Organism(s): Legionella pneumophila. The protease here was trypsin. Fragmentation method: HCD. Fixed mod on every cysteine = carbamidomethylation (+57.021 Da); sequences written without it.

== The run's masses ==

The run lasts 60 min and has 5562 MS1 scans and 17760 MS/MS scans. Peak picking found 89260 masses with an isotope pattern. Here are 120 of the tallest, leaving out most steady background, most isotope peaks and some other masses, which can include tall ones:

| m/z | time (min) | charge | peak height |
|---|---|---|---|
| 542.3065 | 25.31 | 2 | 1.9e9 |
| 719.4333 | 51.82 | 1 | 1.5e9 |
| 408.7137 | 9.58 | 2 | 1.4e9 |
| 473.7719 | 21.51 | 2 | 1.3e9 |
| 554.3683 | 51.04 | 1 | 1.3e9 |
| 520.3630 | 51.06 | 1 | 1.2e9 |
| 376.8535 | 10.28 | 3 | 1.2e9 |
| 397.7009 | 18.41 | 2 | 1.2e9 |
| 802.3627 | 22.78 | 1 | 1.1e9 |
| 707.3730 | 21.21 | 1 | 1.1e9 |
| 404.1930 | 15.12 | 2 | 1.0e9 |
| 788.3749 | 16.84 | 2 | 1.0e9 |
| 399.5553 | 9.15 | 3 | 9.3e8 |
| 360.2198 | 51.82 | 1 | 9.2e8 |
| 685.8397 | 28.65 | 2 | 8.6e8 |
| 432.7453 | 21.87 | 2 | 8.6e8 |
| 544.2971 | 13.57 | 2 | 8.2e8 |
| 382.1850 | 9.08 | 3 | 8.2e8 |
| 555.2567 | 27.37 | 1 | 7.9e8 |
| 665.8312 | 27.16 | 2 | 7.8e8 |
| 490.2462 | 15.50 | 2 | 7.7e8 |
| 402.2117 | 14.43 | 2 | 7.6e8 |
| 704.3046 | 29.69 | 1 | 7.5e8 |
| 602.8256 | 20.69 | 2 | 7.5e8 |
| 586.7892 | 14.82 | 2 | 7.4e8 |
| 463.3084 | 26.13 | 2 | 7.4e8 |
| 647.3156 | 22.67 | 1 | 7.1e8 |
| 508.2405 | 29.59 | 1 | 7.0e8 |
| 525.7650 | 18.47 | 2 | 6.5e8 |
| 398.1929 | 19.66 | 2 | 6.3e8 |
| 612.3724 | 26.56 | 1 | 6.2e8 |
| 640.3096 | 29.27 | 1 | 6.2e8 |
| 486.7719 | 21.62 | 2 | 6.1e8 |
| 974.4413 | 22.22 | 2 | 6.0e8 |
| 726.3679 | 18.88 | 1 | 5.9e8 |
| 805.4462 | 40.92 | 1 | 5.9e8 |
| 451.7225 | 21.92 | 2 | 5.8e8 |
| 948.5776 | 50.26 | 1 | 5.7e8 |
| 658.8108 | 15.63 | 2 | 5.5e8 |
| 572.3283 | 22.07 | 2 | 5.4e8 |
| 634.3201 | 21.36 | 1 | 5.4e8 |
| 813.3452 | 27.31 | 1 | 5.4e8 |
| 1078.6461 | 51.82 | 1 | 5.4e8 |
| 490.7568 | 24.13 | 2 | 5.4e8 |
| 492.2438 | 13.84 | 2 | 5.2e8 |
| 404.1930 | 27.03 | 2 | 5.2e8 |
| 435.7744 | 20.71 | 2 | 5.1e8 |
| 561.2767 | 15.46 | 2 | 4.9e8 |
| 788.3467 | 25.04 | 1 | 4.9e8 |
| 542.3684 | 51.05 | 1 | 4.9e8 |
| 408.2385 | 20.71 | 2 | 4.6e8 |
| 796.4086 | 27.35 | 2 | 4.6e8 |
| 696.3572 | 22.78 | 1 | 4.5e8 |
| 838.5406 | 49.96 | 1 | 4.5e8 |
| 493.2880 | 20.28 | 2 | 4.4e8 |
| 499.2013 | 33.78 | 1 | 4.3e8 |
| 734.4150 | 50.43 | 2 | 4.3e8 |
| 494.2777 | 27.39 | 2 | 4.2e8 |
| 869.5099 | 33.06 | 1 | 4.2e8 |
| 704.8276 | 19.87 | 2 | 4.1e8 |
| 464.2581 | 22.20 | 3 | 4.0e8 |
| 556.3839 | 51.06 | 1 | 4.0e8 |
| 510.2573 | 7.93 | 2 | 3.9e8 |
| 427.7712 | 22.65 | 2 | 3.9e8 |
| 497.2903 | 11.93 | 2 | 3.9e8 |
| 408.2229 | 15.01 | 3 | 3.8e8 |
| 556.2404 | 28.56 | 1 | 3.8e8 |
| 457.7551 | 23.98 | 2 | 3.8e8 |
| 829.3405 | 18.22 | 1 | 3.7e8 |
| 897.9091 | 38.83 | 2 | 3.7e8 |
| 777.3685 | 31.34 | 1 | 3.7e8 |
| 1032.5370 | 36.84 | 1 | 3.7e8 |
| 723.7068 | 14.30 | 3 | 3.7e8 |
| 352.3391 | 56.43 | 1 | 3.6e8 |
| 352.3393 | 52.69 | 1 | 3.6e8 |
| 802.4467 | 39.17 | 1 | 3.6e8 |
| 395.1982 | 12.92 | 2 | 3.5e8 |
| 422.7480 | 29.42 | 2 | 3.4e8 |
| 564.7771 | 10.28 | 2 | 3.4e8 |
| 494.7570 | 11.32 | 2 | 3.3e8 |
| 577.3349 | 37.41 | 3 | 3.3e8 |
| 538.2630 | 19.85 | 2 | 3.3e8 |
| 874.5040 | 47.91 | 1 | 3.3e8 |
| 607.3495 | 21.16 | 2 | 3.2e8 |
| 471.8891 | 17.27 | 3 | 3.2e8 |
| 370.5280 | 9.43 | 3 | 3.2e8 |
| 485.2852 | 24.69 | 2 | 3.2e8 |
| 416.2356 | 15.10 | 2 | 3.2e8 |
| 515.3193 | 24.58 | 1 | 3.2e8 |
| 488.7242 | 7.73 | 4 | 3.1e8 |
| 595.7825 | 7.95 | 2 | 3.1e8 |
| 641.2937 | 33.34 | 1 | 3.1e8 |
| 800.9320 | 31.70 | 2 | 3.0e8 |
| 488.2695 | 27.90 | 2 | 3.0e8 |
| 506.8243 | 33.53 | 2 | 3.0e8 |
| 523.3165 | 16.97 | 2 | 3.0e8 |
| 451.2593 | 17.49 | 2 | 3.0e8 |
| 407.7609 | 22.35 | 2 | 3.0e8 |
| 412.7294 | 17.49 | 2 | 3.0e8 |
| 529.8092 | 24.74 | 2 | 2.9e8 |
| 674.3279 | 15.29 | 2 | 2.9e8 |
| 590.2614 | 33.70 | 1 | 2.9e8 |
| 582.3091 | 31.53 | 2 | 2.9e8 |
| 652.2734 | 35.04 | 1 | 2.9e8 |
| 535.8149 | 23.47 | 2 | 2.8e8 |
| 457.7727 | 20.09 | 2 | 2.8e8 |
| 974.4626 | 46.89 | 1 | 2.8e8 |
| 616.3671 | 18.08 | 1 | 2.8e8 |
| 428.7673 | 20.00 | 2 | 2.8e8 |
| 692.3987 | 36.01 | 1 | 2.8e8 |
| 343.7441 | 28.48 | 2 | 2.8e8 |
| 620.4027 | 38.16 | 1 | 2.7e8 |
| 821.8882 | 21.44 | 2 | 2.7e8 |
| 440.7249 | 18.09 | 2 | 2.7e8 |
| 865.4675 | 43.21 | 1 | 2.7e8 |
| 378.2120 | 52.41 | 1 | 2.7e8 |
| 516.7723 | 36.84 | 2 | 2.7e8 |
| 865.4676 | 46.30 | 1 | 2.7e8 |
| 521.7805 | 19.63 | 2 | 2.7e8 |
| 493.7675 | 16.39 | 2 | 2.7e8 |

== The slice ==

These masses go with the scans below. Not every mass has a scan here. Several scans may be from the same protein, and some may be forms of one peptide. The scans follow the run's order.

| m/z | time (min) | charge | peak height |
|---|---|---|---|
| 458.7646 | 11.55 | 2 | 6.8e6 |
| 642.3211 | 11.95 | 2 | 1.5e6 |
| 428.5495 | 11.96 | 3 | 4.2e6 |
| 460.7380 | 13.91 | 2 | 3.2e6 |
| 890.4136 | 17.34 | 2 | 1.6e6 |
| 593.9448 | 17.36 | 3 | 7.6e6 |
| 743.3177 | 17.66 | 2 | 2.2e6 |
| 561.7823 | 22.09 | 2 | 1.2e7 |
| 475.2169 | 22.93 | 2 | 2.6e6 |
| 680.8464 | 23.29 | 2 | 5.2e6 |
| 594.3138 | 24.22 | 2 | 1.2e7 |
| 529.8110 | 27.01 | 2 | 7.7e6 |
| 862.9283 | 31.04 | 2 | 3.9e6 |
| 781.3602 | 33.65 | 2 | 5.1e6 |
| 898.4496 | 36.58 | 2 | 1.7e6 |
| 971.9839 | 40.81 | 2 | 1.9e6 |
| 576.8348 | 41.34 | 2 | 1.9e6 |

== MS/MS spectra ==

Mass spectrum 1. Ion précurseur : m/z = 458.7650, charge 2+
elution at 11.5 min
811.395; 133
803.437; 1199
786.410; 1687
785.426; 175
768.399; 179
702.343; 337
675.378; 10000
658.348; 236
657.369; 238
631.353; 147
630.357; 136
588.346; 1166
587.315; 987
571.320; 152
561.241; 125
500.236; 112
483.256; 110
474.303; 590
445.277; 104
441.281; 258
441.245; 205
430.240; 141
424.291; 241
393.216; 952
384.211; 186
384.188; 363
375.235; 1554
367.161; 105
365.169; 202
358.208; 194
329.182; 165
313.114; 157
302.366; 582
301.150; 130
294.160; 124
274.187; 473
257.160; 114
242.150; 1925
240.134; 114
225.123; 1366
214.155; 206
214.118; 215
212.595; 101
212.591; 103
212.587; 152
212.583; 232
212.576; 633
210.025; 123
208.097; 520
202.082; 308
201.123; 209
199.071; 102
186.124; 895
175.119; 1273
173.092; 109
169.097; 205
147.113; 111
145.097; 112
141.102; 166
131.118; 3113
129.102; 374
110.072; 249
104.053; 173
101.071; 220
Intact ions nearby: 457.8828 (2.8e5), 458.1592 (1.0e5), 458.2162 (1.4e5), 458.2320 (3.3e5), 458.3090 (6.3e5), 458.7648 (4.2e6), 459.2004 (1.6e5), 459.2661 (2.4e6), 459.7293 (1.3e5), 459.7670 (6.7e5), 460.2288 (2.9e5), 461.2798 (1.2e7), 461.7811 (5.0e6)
Leading candidate: LQSNVTVR
Posterior probability: 99%
Matched peaks: 175.119 (y1); 274.187 (y2); 375.235 (y3); 474.303 (y4); 588.346 (y5); 675.378 (y6); 803.437 (y7); 242.150 (b2); 329.182 (b3); 257.160 (y2-NH3); 358.208 (y3-NH3); 571.320 (y5-NH3); 657.369 (y6-H2O); 658.348 (y6-NH3); 785.426 (y7-H2O); 786.410 (y7-NH3); 393.216 (y7-H2O(2+)); 225.123 (b2-NH3); 214.155 (a2); 186.124 (NV-CO internal); 201.123 (VT internal); 202.082 (SN internal); 214.118 (NV internal); 301.150 (SNV internal); 101.071 (imm(Q))

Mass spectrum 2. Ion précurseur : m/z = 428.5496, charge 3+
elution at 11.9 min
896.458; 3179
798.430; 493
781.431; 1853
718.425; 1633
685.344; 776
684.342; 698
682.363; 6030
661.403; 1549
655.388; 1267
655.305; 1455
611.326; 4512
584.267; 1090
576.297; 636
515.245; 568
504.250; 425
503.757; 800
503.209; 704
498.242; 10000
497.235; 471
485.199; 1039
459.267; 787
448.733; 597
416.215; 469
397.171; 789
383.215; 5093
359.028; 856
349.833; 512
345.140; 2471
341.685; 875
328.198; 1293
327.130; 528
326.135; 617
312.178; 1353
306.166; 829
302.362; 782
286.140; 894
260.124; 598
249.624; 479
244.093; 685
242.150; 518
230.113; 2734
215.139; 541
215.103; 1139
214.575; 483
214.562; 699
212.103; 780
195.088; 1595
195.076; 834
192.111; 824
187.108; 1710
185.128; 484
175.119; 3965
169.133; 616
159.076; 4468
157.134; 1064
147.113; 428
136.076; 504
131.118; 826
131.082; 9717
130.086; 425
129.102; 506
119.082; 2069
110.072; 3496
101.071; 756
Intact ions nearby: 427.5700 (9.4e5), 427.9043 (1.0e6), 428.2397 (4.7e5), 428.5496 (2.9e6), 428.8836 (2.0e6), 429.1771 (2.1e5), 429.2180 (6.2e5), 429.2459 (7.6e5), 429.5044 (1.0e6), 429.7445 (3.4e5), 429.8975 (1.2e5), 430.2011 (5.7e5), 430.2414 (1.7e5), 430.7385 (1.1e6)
Leading candidate: SATQDVAIDAHR
Posterior probability: 99%
Matched peaks: 175.119 (y1); 312.178 (y2); 383.215 (y3); 192.111 (y3(2+)); 498.242 (y4); 249.624 (y4(2+)); 611.326 (y5); 306.166 (y5(2+)); 682.363 (y6); 341.685 (y6(2+)); 781.431 (y7); 896.458 (y8); 448.733 (y8(2+)); 159.076 (b2); 260.124 (b3); 503.209 (b5); 503.757 (y9-H2O(2+)); 504.250 (y9-NH3(2+)); 485.199 (b5-H2O); 584.267 (b6-H2O); 655.305 (b7-H2O); 131.082 (a2); 157.134 (AI-CO internal); 185.128 (AI internal); 187.108 (DV-CO internal); 212.103 (TQ-H2O internal); 215.103 (DV internal); 230.113 (TQ internal); 244.093 (QD internal); 286.140 (DVA internal); 327.130 (TQD-H2O internal); 345.140 (TQD internal); 101.071 (imm(Q)); 110.072 (imm(H))

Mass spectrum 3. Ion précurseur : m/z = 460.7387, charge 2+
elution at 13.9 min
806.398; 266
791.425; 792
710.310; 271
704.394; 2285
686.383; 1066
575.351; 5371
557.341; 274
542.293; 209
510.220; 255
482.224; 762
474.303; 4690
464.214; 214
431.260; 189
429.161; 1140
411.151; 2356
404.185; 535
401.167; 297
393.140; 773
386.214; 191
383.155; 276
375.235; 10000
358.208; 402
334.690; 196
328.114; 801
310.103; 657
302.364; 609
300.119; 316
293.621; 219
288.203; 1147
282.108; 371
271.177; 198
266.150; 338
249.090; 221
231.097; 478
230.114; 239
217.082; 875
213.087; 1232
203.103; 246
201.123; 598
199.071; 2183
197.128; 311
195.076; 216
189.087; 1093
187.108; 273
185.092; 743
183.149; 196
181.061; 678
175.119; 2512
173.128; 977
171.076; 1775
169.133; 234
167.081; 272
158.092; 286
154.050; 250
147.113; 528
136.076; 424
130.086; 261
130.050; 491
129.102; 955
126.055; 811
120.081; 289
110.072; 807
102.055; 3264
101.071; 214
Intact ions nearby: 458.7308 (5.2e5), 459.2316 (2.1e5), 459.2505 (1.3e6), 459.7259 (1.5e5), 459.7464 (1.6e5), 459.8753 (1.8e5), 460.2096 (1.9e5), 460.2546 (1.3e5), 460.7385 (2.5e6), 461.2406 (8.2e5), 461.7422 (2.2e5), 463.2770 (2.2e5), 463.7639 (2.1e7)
Leading candidate: ESETVSLR
Posterior probability: 99%
Matched peaks: 175.119 (y1); 288.203 (y2); 375.235 (y3); 474.303 (y4); 575.351 (y5); 704.394 (y6); 791.425 (y7); 217.082 (b2); 158.092 (y1-NH3); 271.177 (y2-NH3); 358.208 (y3-NH3); 557.341 (y5-H2O); 686.383 (y6-H2O); 199.071 (b2-H2O); 328.114 (b3-H2O); 429.161 (b4-H2O); 102.055 (a1); 189.087 (a2); 173.128 (TV-CO internal); 187.108 (VS internal); 201.123 (TV internal); 203.103 (ET-CO internal); 213.087 (ET-H2O internal); 231.097 (ET internal)

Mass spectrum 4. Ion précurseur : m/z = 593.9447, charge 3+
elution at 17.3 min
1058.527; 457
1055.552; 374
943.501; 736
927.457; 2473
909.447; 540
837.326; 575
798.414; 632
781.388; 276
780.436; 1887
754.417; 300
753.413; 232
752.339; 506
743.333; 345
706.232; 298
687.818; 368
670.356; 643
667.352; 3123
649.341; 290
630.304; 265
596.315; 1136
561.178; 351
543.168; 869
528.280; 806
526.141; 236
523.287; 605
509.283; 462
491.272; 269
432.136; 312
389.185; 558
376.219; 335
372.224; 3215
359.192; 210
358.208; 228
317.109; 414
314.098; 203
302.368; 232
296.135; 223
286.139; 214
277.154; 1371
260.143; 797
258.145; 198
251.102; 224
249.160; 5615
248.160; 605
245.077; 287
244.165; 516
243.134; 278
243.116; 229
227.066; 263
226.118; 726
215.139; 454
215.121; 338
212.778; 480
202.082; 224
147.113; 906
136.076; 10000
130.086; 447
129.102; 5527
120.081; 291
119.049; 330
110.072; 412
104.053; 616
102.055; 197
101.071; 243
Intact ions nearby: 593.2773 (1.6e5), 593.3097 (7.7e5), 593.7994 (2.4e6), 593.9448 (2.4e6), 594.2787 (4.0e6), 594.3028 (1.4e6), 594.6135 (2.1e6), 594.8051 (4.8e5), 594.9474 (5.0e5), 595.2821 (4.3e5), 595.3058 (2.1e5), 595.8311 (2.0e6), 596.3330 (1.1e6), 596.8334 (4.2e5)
Leading candidate: YLEDSNDYIASHPQK
Posterior probability: 99%
Matched peaks: 147.113 (y1); 372.224 (y3); 509.283 (y4); 596.315 (y5); 667.352 (y6); 780.436 (y7); 943.501 (y8); 1058.527 (y9); 630.304 (y11(2+)); 687.818 (y12(2+)); 752.339 (y13(2+)); 277.154 (b2); 837.326 (b7); 129.102 (y1-H2O); 130.086 (y1-NH3); 258.145 (y2-NH3); 491.272 (y4-H2O); 649.341 (y6-H2O); 743.333 (y13-H2O(2+)); 249.160 (a2); 202.082 (SN internal); 215.139 (LE-CO internal); 226.118 (PQ internal); 227.066 (ED-H2O internal); 243.134 (LE internal); 245.077 (ED internal); 296.135 (ASH internal); 317.109 (DSN internal); 432.136 (DSND internal); 101.071 (imm(Q)); 102.055 (imm(E)); 110.072 (imm(H)); 136.076 (imm(Y))

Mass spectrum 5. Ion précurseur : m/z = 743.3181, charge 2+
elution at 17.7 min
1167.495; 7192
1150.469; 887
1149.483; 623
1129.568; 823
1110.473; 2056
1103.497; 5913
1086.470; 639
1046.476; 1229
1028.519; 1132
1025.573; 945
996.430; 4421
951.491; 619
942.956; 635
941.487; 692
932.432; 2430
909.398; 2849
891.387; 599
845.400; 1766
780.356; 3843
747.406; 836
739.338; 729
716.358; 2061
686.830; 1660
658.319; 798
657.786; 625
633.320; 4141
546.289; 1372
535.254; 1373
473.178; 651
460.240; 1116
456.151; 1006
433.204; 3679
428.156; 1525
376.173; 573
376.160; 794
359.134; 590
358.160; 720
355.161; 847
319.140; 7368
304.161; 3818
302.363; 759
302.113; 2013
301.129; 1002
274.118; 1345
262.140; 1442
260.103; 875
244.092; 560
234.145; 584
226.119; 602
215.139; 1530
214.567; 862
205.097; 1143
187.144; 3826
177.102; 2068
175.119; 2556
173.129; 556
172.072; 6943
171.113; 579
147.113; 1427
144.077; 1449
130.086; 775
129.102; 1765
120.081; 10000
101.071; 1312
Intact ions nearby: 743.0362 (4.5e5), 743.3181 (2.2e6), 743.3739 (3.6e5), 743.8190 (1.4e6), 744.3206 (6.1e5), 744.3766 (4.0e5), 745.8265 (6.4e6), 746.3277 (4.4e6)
Leading candidate: NGFGNSEM[+15.9949]SLEER
Posterior probability: 99%
Matched peaks: 175.119 (y1); 304.161 (y2); 433.204 (y3); 546.289 (y4); 633.320 (y5); 780.356 (y6); 909.398 (y7); 996.430 (y8); 1110.473 (y9); 1167.495 (y10); 657.786 (y11(2+)); 172.072 (b2); 319.140 (b3); 376.160 (b4); 716.358 (y6-CH4SO); 845.400 (y7-CH4SO); 891.387 (y7-H2O); 932.432 (y8-CH4SO); 1046.476 (y9-CH4SO); 1103.497 (y10-CH4SO); 1149.483 (y10-H2O); 1150.469 (y10-NH3); 301.129 (b3-H2O); 302.113 (b3-NH3); 359.134 (b4-NH3); 473.178 (b5-NH3); 144.077 (a2); 177.102 (GF-CO internal); 205.097 (GF internal); 120.081 (imm(F))

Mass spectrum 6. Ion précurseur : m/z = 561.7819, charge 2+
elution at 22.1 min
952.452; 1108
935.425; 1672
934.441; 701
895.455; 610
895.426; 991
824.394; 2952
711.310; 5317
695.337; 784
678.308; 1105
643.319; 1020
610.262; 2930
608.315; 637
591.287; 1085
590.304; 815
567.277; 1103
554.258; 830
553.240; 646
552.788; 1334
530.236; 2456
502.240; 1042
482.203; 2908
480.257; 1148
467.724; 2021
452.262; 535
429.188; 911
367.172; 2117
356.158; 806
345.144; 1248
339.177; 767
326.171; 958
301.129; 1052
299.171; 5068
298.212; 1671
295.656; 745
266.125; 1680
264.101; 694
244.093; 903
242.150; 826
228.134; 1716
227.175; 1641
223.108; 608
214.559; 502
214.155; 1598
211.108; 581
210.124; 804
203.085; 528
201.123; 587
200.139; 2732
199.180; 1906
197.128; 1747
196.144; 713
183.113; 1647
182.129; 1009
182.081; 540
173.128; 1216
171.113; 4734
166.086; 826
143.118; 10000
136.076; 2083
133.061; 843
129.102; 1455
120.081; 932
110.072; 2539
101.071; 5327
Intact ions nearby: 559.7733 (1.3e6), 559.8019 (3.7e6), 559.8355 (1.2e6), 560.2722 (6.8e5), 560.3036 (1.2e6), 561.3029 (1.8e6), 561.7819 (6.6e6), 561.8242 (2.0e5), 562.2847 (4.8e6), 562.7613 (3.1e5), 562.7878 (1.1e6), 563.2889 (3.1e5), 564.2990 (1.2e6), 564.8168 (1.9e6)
Leading candidate: AVQITGAHYY
Posterior probability: 99%
Matched peaks: 182.081 (y1); 345.144 (y2); 482.203 (y3); 553.240 (y4); 610.262 (y5); 711.310 (y6); 356.158 (y6(2+)); 824.394 (y7); 952.452 (y8); 171.113 (b2); 299.171 (b3); 934.441 (y8-H2O); 935.425 (y8-NH3); 467.724 (y8-H2O(2+)); 143.118 (a2); 200.139 (VQ-CO internal); 214.155 (QI-CO internal); 228.134 (VQ internal); 242.150 (QI internal); 266.125 (GAH internal); 301.129 (HY internal); 367.172 (TGAH internal); 429.188 (GAHY internal); 101.071 (imm(Q)); 110.072 (imm(H)); 136.076 (imm(Y))

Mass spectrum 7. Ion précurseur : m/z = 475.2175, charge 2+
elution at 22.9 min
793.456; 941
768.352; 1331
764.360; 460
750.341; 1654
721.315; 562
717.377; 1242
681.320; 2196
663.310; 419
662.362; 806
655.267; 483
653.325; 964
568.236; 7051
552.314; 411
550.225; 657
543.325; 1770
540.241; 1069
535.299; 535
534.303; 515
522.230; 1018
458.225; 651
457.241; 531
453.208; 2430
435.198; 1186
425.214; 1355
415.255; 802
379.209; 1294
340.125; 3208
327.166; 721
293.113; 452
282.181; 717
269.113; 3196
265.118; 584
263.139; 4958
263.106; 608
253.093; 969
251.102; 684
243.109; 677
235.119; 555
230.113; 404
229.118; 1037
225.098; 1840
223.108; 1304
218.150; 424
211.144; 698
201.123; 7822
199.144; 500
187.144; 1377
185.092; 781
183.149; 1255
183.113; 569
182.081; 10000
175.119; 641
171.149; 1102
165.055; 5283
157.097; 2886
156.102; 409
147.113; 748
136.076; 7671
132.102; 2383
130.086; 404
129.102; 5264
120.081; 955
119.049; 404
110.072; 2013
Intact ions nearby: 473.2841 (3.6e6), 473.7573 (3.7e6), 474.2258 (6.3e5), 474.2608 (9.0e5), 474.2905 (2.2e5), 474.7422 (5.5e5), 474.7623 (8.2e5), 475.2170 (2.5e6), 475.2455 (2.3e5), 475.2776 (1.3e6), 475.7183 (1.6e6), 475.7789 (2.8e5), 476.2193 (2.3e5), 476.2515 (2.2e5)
Leading candidate: DISHDISY
Posterior probability: 98%
Matched peaks: 182.081 (y1); 269.113 (y2); 721.315 (y6); 229.118 (b2); 453.208 (b4); 568.236 (b5); 681.320 (b6); 768.352 (b7); 251.102 (y2-H2O); 435.198 (b4-H2O); 550.225 (b5-H2O); 663.310 (b6-H2O); 750.341 (b7-H2O); 201.123 (a2); 425.214 (a4); 540.241 (a5); 653.325 (a6); 225.098 (SH internal); 253.093 (HD internal); 340.125 (SHD internal); 110.072 (imm(H)); 136.076 (imm(Y))

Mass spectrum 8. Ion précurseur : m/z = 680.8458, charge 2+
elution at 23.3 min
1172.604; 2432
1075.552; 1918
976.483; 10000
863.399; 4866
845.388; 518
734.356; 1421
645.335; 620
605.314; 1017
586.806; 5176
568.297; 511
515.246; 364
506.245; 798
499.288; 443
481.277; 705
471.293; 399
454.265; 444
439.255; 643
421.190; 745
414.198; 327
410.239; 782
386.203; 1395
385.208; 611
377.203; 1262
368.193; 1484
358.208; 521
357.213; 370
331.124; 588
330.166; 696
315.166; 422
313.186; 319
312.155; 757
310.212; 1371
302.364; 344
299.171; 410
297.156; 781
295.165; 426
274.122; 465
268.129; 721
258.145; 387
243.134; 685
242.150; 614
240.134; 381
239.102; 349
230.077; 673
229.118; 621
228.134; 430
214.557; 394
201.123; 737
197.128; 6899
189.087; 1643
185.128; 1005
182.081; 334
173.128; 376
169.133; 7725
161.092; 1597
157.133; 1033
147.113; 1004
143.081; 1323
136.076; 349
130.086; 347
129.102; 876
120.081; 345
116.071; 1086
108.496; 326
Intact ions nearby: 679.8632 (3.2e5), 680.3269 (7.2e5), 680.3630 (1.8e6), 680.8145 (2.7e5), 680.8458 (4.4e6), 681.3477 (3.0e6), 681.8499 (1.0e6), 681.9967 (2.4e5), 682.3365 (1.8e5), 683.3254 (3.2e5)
Leading candidate: STPVIEEVETEK
Posterior probability: 99%
Matched peaks: 147.113 (y1); 377.203 (y3); 506.245 (y4); 605.314 (y5); 734.356 (y6); 863.399 (y7); 976.483 (y8); 1075.552 (y9); 1172.604 (y10); 586.806 (y10(2+)); 189.087 (b2); 385.208 (b4); 129.102 (y1-H2O); 130.086 (y1-NH3); 845.388 (y7-H2O); 268.129 (b3-H2O); 161.092 (a2); 258.145 (a3); 357.213 (a4); 169.133 (PV-CO internal); 197.128 (PV internal); 201.123 (EV-CO internal); 229.118 (EV internal); 243.134 (IE internal); 310.212 (PVI internal); 312.155 (VET-H2O internal); 330.166 (VET internal); 439.255 (PVIE internal); 568.297 (PVIEE internal)

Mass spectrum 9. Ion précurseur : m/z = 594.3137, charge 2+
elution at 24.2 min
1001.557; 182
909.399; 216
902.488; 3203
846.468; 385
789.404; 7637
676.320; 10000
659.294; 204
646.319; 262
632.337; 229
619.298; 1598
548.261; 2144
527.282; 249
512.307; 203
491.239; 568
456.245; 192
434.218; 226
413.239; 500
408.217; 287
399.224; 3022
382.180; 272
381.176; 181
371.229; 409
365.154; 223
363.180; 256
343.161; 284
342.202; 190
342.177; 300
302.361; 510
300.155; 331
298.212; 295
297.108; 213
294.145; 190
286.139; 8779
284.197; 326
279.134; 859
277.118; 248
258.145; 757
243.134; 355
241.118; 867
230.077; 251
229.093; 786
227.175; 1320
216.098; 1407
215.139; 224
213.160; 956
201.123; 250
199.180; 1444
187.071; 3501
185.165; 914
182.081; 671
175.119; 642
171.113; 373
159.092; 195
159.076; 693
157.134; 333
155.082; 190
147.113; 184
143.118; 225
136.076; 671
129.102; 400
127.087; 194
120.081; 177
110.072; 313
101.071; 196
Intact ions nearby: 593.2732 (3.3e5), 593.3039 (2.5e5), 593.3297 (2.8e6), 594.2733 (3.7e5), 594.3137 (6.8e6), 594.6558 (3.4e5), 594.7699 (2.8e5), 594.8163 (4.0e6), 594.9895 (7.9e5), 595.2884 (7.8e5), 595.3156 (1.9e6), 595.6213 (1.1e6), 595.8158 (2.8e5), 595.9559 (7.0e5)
Leading candidate: no confident match

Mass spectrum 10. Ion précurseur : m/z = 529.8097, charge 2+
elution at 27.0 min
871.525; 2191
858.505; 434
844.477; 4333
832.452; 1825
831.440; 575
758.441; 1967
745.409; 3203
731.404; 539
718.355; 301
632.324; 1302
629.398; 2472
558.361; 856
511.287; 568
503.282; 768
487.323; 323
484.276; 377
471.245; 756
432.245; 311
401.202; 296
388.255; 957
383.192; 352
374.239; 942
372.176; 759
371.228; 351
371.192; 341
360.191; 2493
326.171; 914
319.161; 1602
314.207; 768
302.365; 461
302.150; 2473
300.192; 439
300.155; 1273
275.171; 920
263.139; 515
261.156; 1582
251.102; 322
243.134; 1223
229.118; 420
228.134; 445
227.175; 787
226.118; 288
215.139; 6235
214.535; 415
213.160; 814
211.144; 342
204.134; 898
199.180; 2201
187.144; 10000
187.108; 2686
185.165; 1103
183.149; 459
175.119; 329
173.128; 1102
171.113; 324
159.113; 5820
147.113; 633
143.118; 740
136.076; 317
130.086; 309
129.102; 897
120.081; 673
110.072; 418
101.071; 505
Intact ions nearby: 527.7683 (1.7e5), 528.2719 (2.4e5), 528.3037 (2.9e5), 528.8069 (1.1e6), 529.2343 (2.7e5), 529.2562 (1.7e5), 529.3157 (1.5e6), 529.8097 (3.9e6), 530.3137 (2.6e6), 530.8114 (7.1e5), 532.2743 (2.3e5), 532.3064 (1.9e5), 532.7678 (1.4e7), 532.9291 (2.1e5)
Leading candidate: TLVLEEINK
Posterior probability: 99%
Matched peaks: 147.113 (y1); 261.156 (y2); 374.239 (y3); 503.282 (y4); 632.324 (y5); 745.409 (y6); 844.477 (y7); 215.139 (b2); 314.207 (b3); 129.102 (y1-H2O); 130.086 (y1-NH3); 187.144 (a2); 372.176 (LEE internal); 471.245 (VLEE internal)

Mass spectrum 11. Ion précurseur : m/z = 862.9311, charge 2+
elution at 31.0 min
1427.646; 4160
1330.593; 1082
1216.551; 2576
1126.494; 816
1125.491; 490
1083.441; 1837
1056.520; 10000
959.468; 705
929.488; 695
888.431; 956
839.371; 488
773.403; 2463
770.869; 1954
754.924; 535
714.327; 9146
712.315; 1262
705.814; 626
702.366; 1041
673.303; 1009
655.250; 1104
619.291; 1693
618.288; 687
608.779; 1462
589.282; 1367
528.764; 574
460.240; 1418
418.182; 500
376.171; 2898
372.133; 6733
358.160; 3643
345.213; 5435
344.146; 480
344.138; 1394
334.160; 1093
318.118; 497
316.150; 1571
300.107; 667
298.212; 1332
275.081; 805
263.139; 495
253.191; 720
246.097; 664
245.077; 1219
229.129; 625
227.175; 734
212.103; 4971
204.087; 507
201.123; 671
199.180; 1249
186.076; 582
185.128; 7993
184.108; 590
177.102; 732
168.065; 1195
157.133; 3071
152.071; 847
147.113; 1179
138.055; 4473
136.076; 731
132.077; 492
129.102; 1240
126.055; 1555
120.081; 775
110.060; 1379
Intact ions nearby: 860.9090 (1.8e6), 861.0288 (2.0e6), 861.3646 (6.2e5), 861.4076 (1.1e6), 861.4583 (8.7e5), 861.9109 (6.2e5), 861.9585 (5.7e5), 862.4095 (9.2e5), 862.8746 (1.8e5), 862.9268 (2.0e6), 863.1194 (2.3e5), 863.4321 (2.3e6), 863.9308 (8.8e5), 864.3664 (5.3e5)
Leading candidate: unassigned

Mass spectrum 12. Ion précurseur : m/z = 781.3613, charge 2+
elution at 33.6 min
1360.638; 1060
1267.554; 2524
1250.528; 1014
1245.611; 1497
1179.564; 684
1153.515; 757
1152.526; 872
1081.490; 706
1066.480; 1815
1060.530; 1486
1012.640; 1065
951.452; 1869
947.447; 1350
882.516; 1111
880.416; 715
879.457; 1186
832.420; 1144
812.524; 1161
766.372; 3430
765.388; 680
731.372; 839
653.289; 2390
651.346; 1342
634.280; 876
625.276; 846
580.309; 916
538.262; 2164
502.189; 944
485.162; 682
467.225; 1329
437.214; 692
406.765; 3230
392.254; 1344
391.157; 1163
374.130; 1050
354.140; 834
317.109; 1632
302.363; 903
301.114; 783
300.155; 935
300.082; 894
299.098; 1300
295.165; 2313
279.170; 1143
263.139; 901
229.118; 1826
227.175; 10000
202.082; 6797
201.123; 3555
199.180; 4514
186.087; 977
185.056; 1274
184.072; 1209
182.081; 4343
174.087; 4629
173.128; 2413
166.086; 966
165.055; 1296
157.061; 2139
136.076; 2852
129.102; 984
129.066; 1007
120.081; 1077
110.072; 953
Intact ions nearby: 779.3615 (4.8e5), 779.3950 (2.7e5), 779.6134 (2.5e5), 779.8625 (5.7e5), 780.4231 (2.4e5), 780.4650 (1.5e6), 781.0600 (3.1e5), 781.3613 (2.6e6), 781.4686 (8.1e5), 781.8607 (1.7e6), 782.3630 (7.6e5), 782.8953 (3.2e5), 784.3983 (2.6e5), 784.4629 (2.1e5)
Leading candidate: NSDGQLDTHLADLY
Posterior probability: 99%
Matched peaks: 182.081 (y1); 295.165 (y2); 731.372 (y6); 832.420 (y7); 947.447 (y8); 1060.530 (y9); 1245.611 (y11); 1360.638 (y12); 202.082 (b2); 317.109 (b3); 374.130 (b4); 502.189 (b5); 1081.490 (b10); 1152.526 (b11); 1267.554 (b12); 634.280 (b12(2+)); 184.072 (b2-H2O); 185.056 (b2-NH3); 299.098 (b3-H2O); 300.082 (b3-NH3); 485.162 (b5-NH3); 1250.528 (b12-NH3); 625.276 (b12-H2O(2+)); 174.087 (a2); 186.087 (GQ internal); 201.123 (LD-CO internal); 229.118 (LD internal); 300.155 (LAD internal); 301.114 (DGQ internal); 354.140 (DTH internal); 437.214 (HLAD internal); 467.225 (LDTH internal); 110.072 (imm(H)); 136.076 (imm(Y))

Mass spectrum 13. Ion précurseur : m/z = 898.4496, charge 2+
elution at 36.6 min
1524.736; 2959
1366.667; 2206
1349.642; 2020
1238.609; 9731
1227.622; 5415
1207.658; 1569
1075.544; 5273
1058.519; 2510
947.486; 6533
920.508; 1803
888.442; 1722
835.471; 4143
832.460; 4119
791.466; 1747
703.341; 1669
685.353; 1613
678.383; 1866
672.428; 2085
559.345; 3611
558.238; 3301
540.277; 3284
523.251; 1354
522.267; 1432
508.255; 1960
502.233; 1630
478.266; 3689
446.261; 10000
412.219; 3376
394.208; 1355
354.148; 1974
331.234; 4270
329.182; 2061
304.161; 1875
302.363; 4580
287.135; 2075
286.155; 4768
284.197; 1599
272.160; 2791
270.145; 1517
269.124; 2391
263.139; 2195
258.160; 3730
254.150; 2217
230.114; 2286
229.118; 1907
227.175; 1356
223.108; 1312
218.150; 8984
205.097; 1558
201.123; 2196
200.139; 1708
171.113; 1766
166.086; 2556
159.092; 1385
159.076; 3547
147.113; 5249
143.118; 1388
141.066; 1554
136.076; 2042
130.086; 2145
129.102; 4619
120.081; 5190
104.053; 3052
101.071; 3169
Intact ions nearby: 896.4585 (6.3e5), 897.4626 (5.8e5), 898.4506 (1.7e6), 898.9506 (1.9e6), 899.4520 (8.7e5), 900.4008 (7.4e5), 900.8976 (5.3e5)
Leading candidate: TGIGTQYQDCLIDIAK
Posterior probability: 99%
Matched peaks: 147.113 (y1); 218.150 (y2); 331.234 (y3); 446.261 (y4); 559.345 (y5); 672.428 (y6); 832.460 (y7); 947.486 (y8); 1075.544 (y9); 1238.609 (y10); 1366.667 (y11); 1524.736 (y13); 159.076 (b2); 272.160 (b3); 329.182 (b4); 129.102 (y1-H2O); 130.086 (y1-NH3); 200.139 (y2-H2O); 201.123 (y2-NH3); 1058.519 (y9-NH3); 1349.642 (y11-NH3); 141.066 (b2-H2O); 254.150 (b3-H2O); 412.219 (b5-H2O); 540.277 (b6-H2O); 703.341 (b7-H2O); 143.118 (GI-CO internal); 171.113 (GI internal); 227.175 (LI internal); 229.118 (ID internal); 230.114 (TQ internal); 269.124 (GTQ-H2O internal); 287.135 (GTQ internal); 502.233 (DCLI internal); 101.071 (imm(Q)); 136.076 (imm(Y))

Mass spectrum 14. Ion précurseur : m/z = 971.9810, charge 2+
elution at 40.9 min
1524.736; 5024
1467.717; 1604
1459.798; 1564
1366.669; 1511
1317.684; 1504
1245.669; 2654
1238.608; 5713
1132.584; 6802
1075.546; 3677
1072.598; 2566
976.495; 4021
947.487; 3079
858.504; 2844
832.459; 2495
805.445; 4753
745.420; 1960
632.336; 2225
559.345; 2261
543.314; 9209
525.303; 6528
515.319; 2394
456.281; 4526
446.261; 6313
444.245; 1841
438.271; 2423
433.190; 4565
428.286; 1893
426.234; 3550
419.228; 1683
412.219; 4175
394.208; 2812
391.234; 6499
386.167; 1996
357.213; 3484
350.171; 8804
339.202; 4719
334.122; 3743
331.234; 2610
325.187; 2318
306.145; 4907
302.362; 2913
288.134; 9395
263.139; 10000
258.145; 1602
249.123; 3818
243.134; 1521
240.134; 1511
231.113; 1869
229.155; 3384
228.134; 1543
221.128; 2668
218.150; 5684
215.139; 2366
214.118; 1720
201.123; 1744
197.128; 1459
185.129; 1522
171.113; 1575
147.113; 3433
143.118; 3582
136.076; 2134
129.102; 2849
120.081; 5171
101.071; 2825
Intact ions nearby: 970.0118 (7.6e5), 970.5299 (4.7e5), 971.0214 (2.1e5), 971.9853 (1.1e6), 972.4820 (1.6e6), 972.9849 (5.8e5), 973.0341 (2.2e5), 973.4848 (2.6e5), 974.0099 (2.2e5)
Relative to scan 13, this peptide measures about 147.06 Da heavier. Shared peaks include that scan's y4, y5, y7, y8, y9, y10, y11 and y13. Shifted by that mass: scan 13's b2 to 306.145 (b3 here), b3 to 419.228 (b4 here).
Leading candidate: FTGIGTQYQDCLIDIAK
Posterior probability: 99%
Matched peaks: 147.113 (y1); 218.150 (y2); 331.234 (y3); 446.261 (y4); 559.345 (y5); 832.459 (y7); 947.487 (y8); 1075.546 (y9); 1238.608 (y10); 1366.669 (y11); 1467.717 (y12); 1524.736 (y13); 249.123 (b2); 306.145 (b3); 419.228 (b4); 129.102 (y1-H2O); 201.123 (y2-NH3); 231.113 (b2-H2O); 288.134 (b3-H2O); 221.128 (a2); 391.234 (a4); 228.134 (GIG internal); 101.071 (imm(Q)); 120.081 (imm(F)); 136.076 (imm(Y))

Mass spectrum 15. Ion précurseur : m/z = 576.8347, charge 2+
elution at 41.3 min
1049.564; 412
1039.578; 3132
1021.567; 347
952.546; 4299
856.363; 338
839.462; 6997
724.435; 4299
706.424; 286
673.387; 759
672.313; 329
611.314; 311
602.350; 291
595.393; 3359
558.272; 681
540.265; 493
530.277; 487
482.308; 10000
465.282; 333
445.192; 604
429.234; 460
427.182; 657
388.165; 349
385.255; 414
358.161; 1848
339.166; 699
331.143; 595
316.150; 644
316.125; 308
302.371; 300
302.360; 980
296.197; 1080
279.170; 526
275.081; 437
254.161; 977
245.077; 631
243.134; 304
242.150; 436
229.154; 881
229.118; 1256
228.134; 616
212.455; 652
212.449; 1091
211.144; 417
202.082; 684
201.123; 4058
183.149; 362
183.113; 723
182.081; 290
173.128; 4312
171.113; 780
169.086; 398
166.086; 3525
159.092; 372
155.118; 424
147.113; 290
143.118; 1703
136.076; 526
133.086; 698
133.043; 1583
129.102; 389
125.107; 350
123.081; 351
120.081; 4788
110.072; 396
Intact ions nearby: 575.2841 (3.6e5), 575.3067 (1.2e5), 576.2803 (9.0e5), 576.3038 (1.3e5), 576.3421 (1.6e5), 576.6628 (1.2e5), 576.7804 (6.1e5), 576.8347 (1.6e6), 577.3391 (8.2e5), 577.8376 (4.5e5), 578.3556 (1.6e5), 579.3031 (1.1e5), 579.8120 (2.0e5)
Leading candidate: LSLDELPRPL
Posterior probability: 99%
Matched peaks: 229.154 (y2); 385.255 (y3); 482.308 (y4); 595.393 (y5); 724.435 (y6); 839.462 (y7); 952.546 (y8); 1039.578 (y9); 201.123 (b2); 429.234 (b4); 558.272 (b5); 1021.567 (b9); 211.144 (y2-H2O); 465.282 (y4-NH3); 706.424 (y6-H2O); 183.113 (b2-H2O); 296.197 (b3-H2O); 540.265 (b5-H2O); 173.128 (a2); 229.118 (LD internal); 243.134 (EL internal); 245.077 (DE internal); 254.161 (PR internal); 316.150 (SLD internal); 358.161 (LDE internal); 445.192 (SLDE internal)

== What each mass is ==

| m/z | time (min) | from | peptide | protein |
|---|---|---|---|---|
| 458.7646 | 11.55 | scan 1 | LQSNVTVR | sdbC |
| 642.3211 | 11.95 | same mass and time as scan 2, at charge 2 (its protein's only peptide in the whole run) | SATQDVAIDAHR | ampG (rests on one peptide) |
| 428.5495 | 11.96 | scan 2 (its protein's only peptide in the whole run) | SATQDVAIDAHR | ampG (rests on one peptide) |
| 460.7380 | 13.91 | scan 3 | ESETVSLR | sdbC |
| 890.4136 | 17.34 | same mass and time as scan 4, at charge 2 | YLEDSNDYIASHPQK | sdbC |
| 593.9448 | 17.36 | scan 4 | YLEDSNDYIASHPQK | sdbC |
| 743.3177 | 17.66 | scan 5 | NGFGNSEM[+15.9949]SLEER | sdbC |
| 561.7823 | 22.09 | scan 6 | AVQITGAHYY | sdbC |
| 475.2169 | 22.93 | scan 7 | DISHDISY | dppB |
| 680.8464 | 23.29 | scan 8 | STPVIEEVETEK | sdbC |
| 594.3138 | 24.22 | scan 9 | unlabelled | - |
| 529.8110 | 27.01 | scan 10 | TLVLEEINK | dppB |
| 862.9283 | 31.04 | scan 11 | unlabelled | - |
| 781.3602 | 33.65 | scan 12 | NSDGQLDTHLADLY | sdbC |
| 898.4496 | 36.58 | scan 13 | TGIGTQYQDCLIDIAK | sdbC |
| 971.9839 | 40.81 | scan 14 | FTGIGTQYQDCLIDIAK | sdbC |
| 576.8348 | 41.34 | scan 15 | LSLDELPRPL | sdbC |

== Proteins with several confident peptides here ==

- Scans 1, 3, 4, 5, 6, 8, 12, 13, 14 and 15: 10 peptides of SdbC (sdbC, Q6RCR5). These scans cover residues 30-42, 115-141, 203-210, 331-344, 362-394 and 414-425 of its 434 residues.
- Scans 7 and 10: 2 peptides of ABC transporter permease (dppB, A0A133X7B6). These scans cover residues 101-108 and 213-221 of its 325 residues.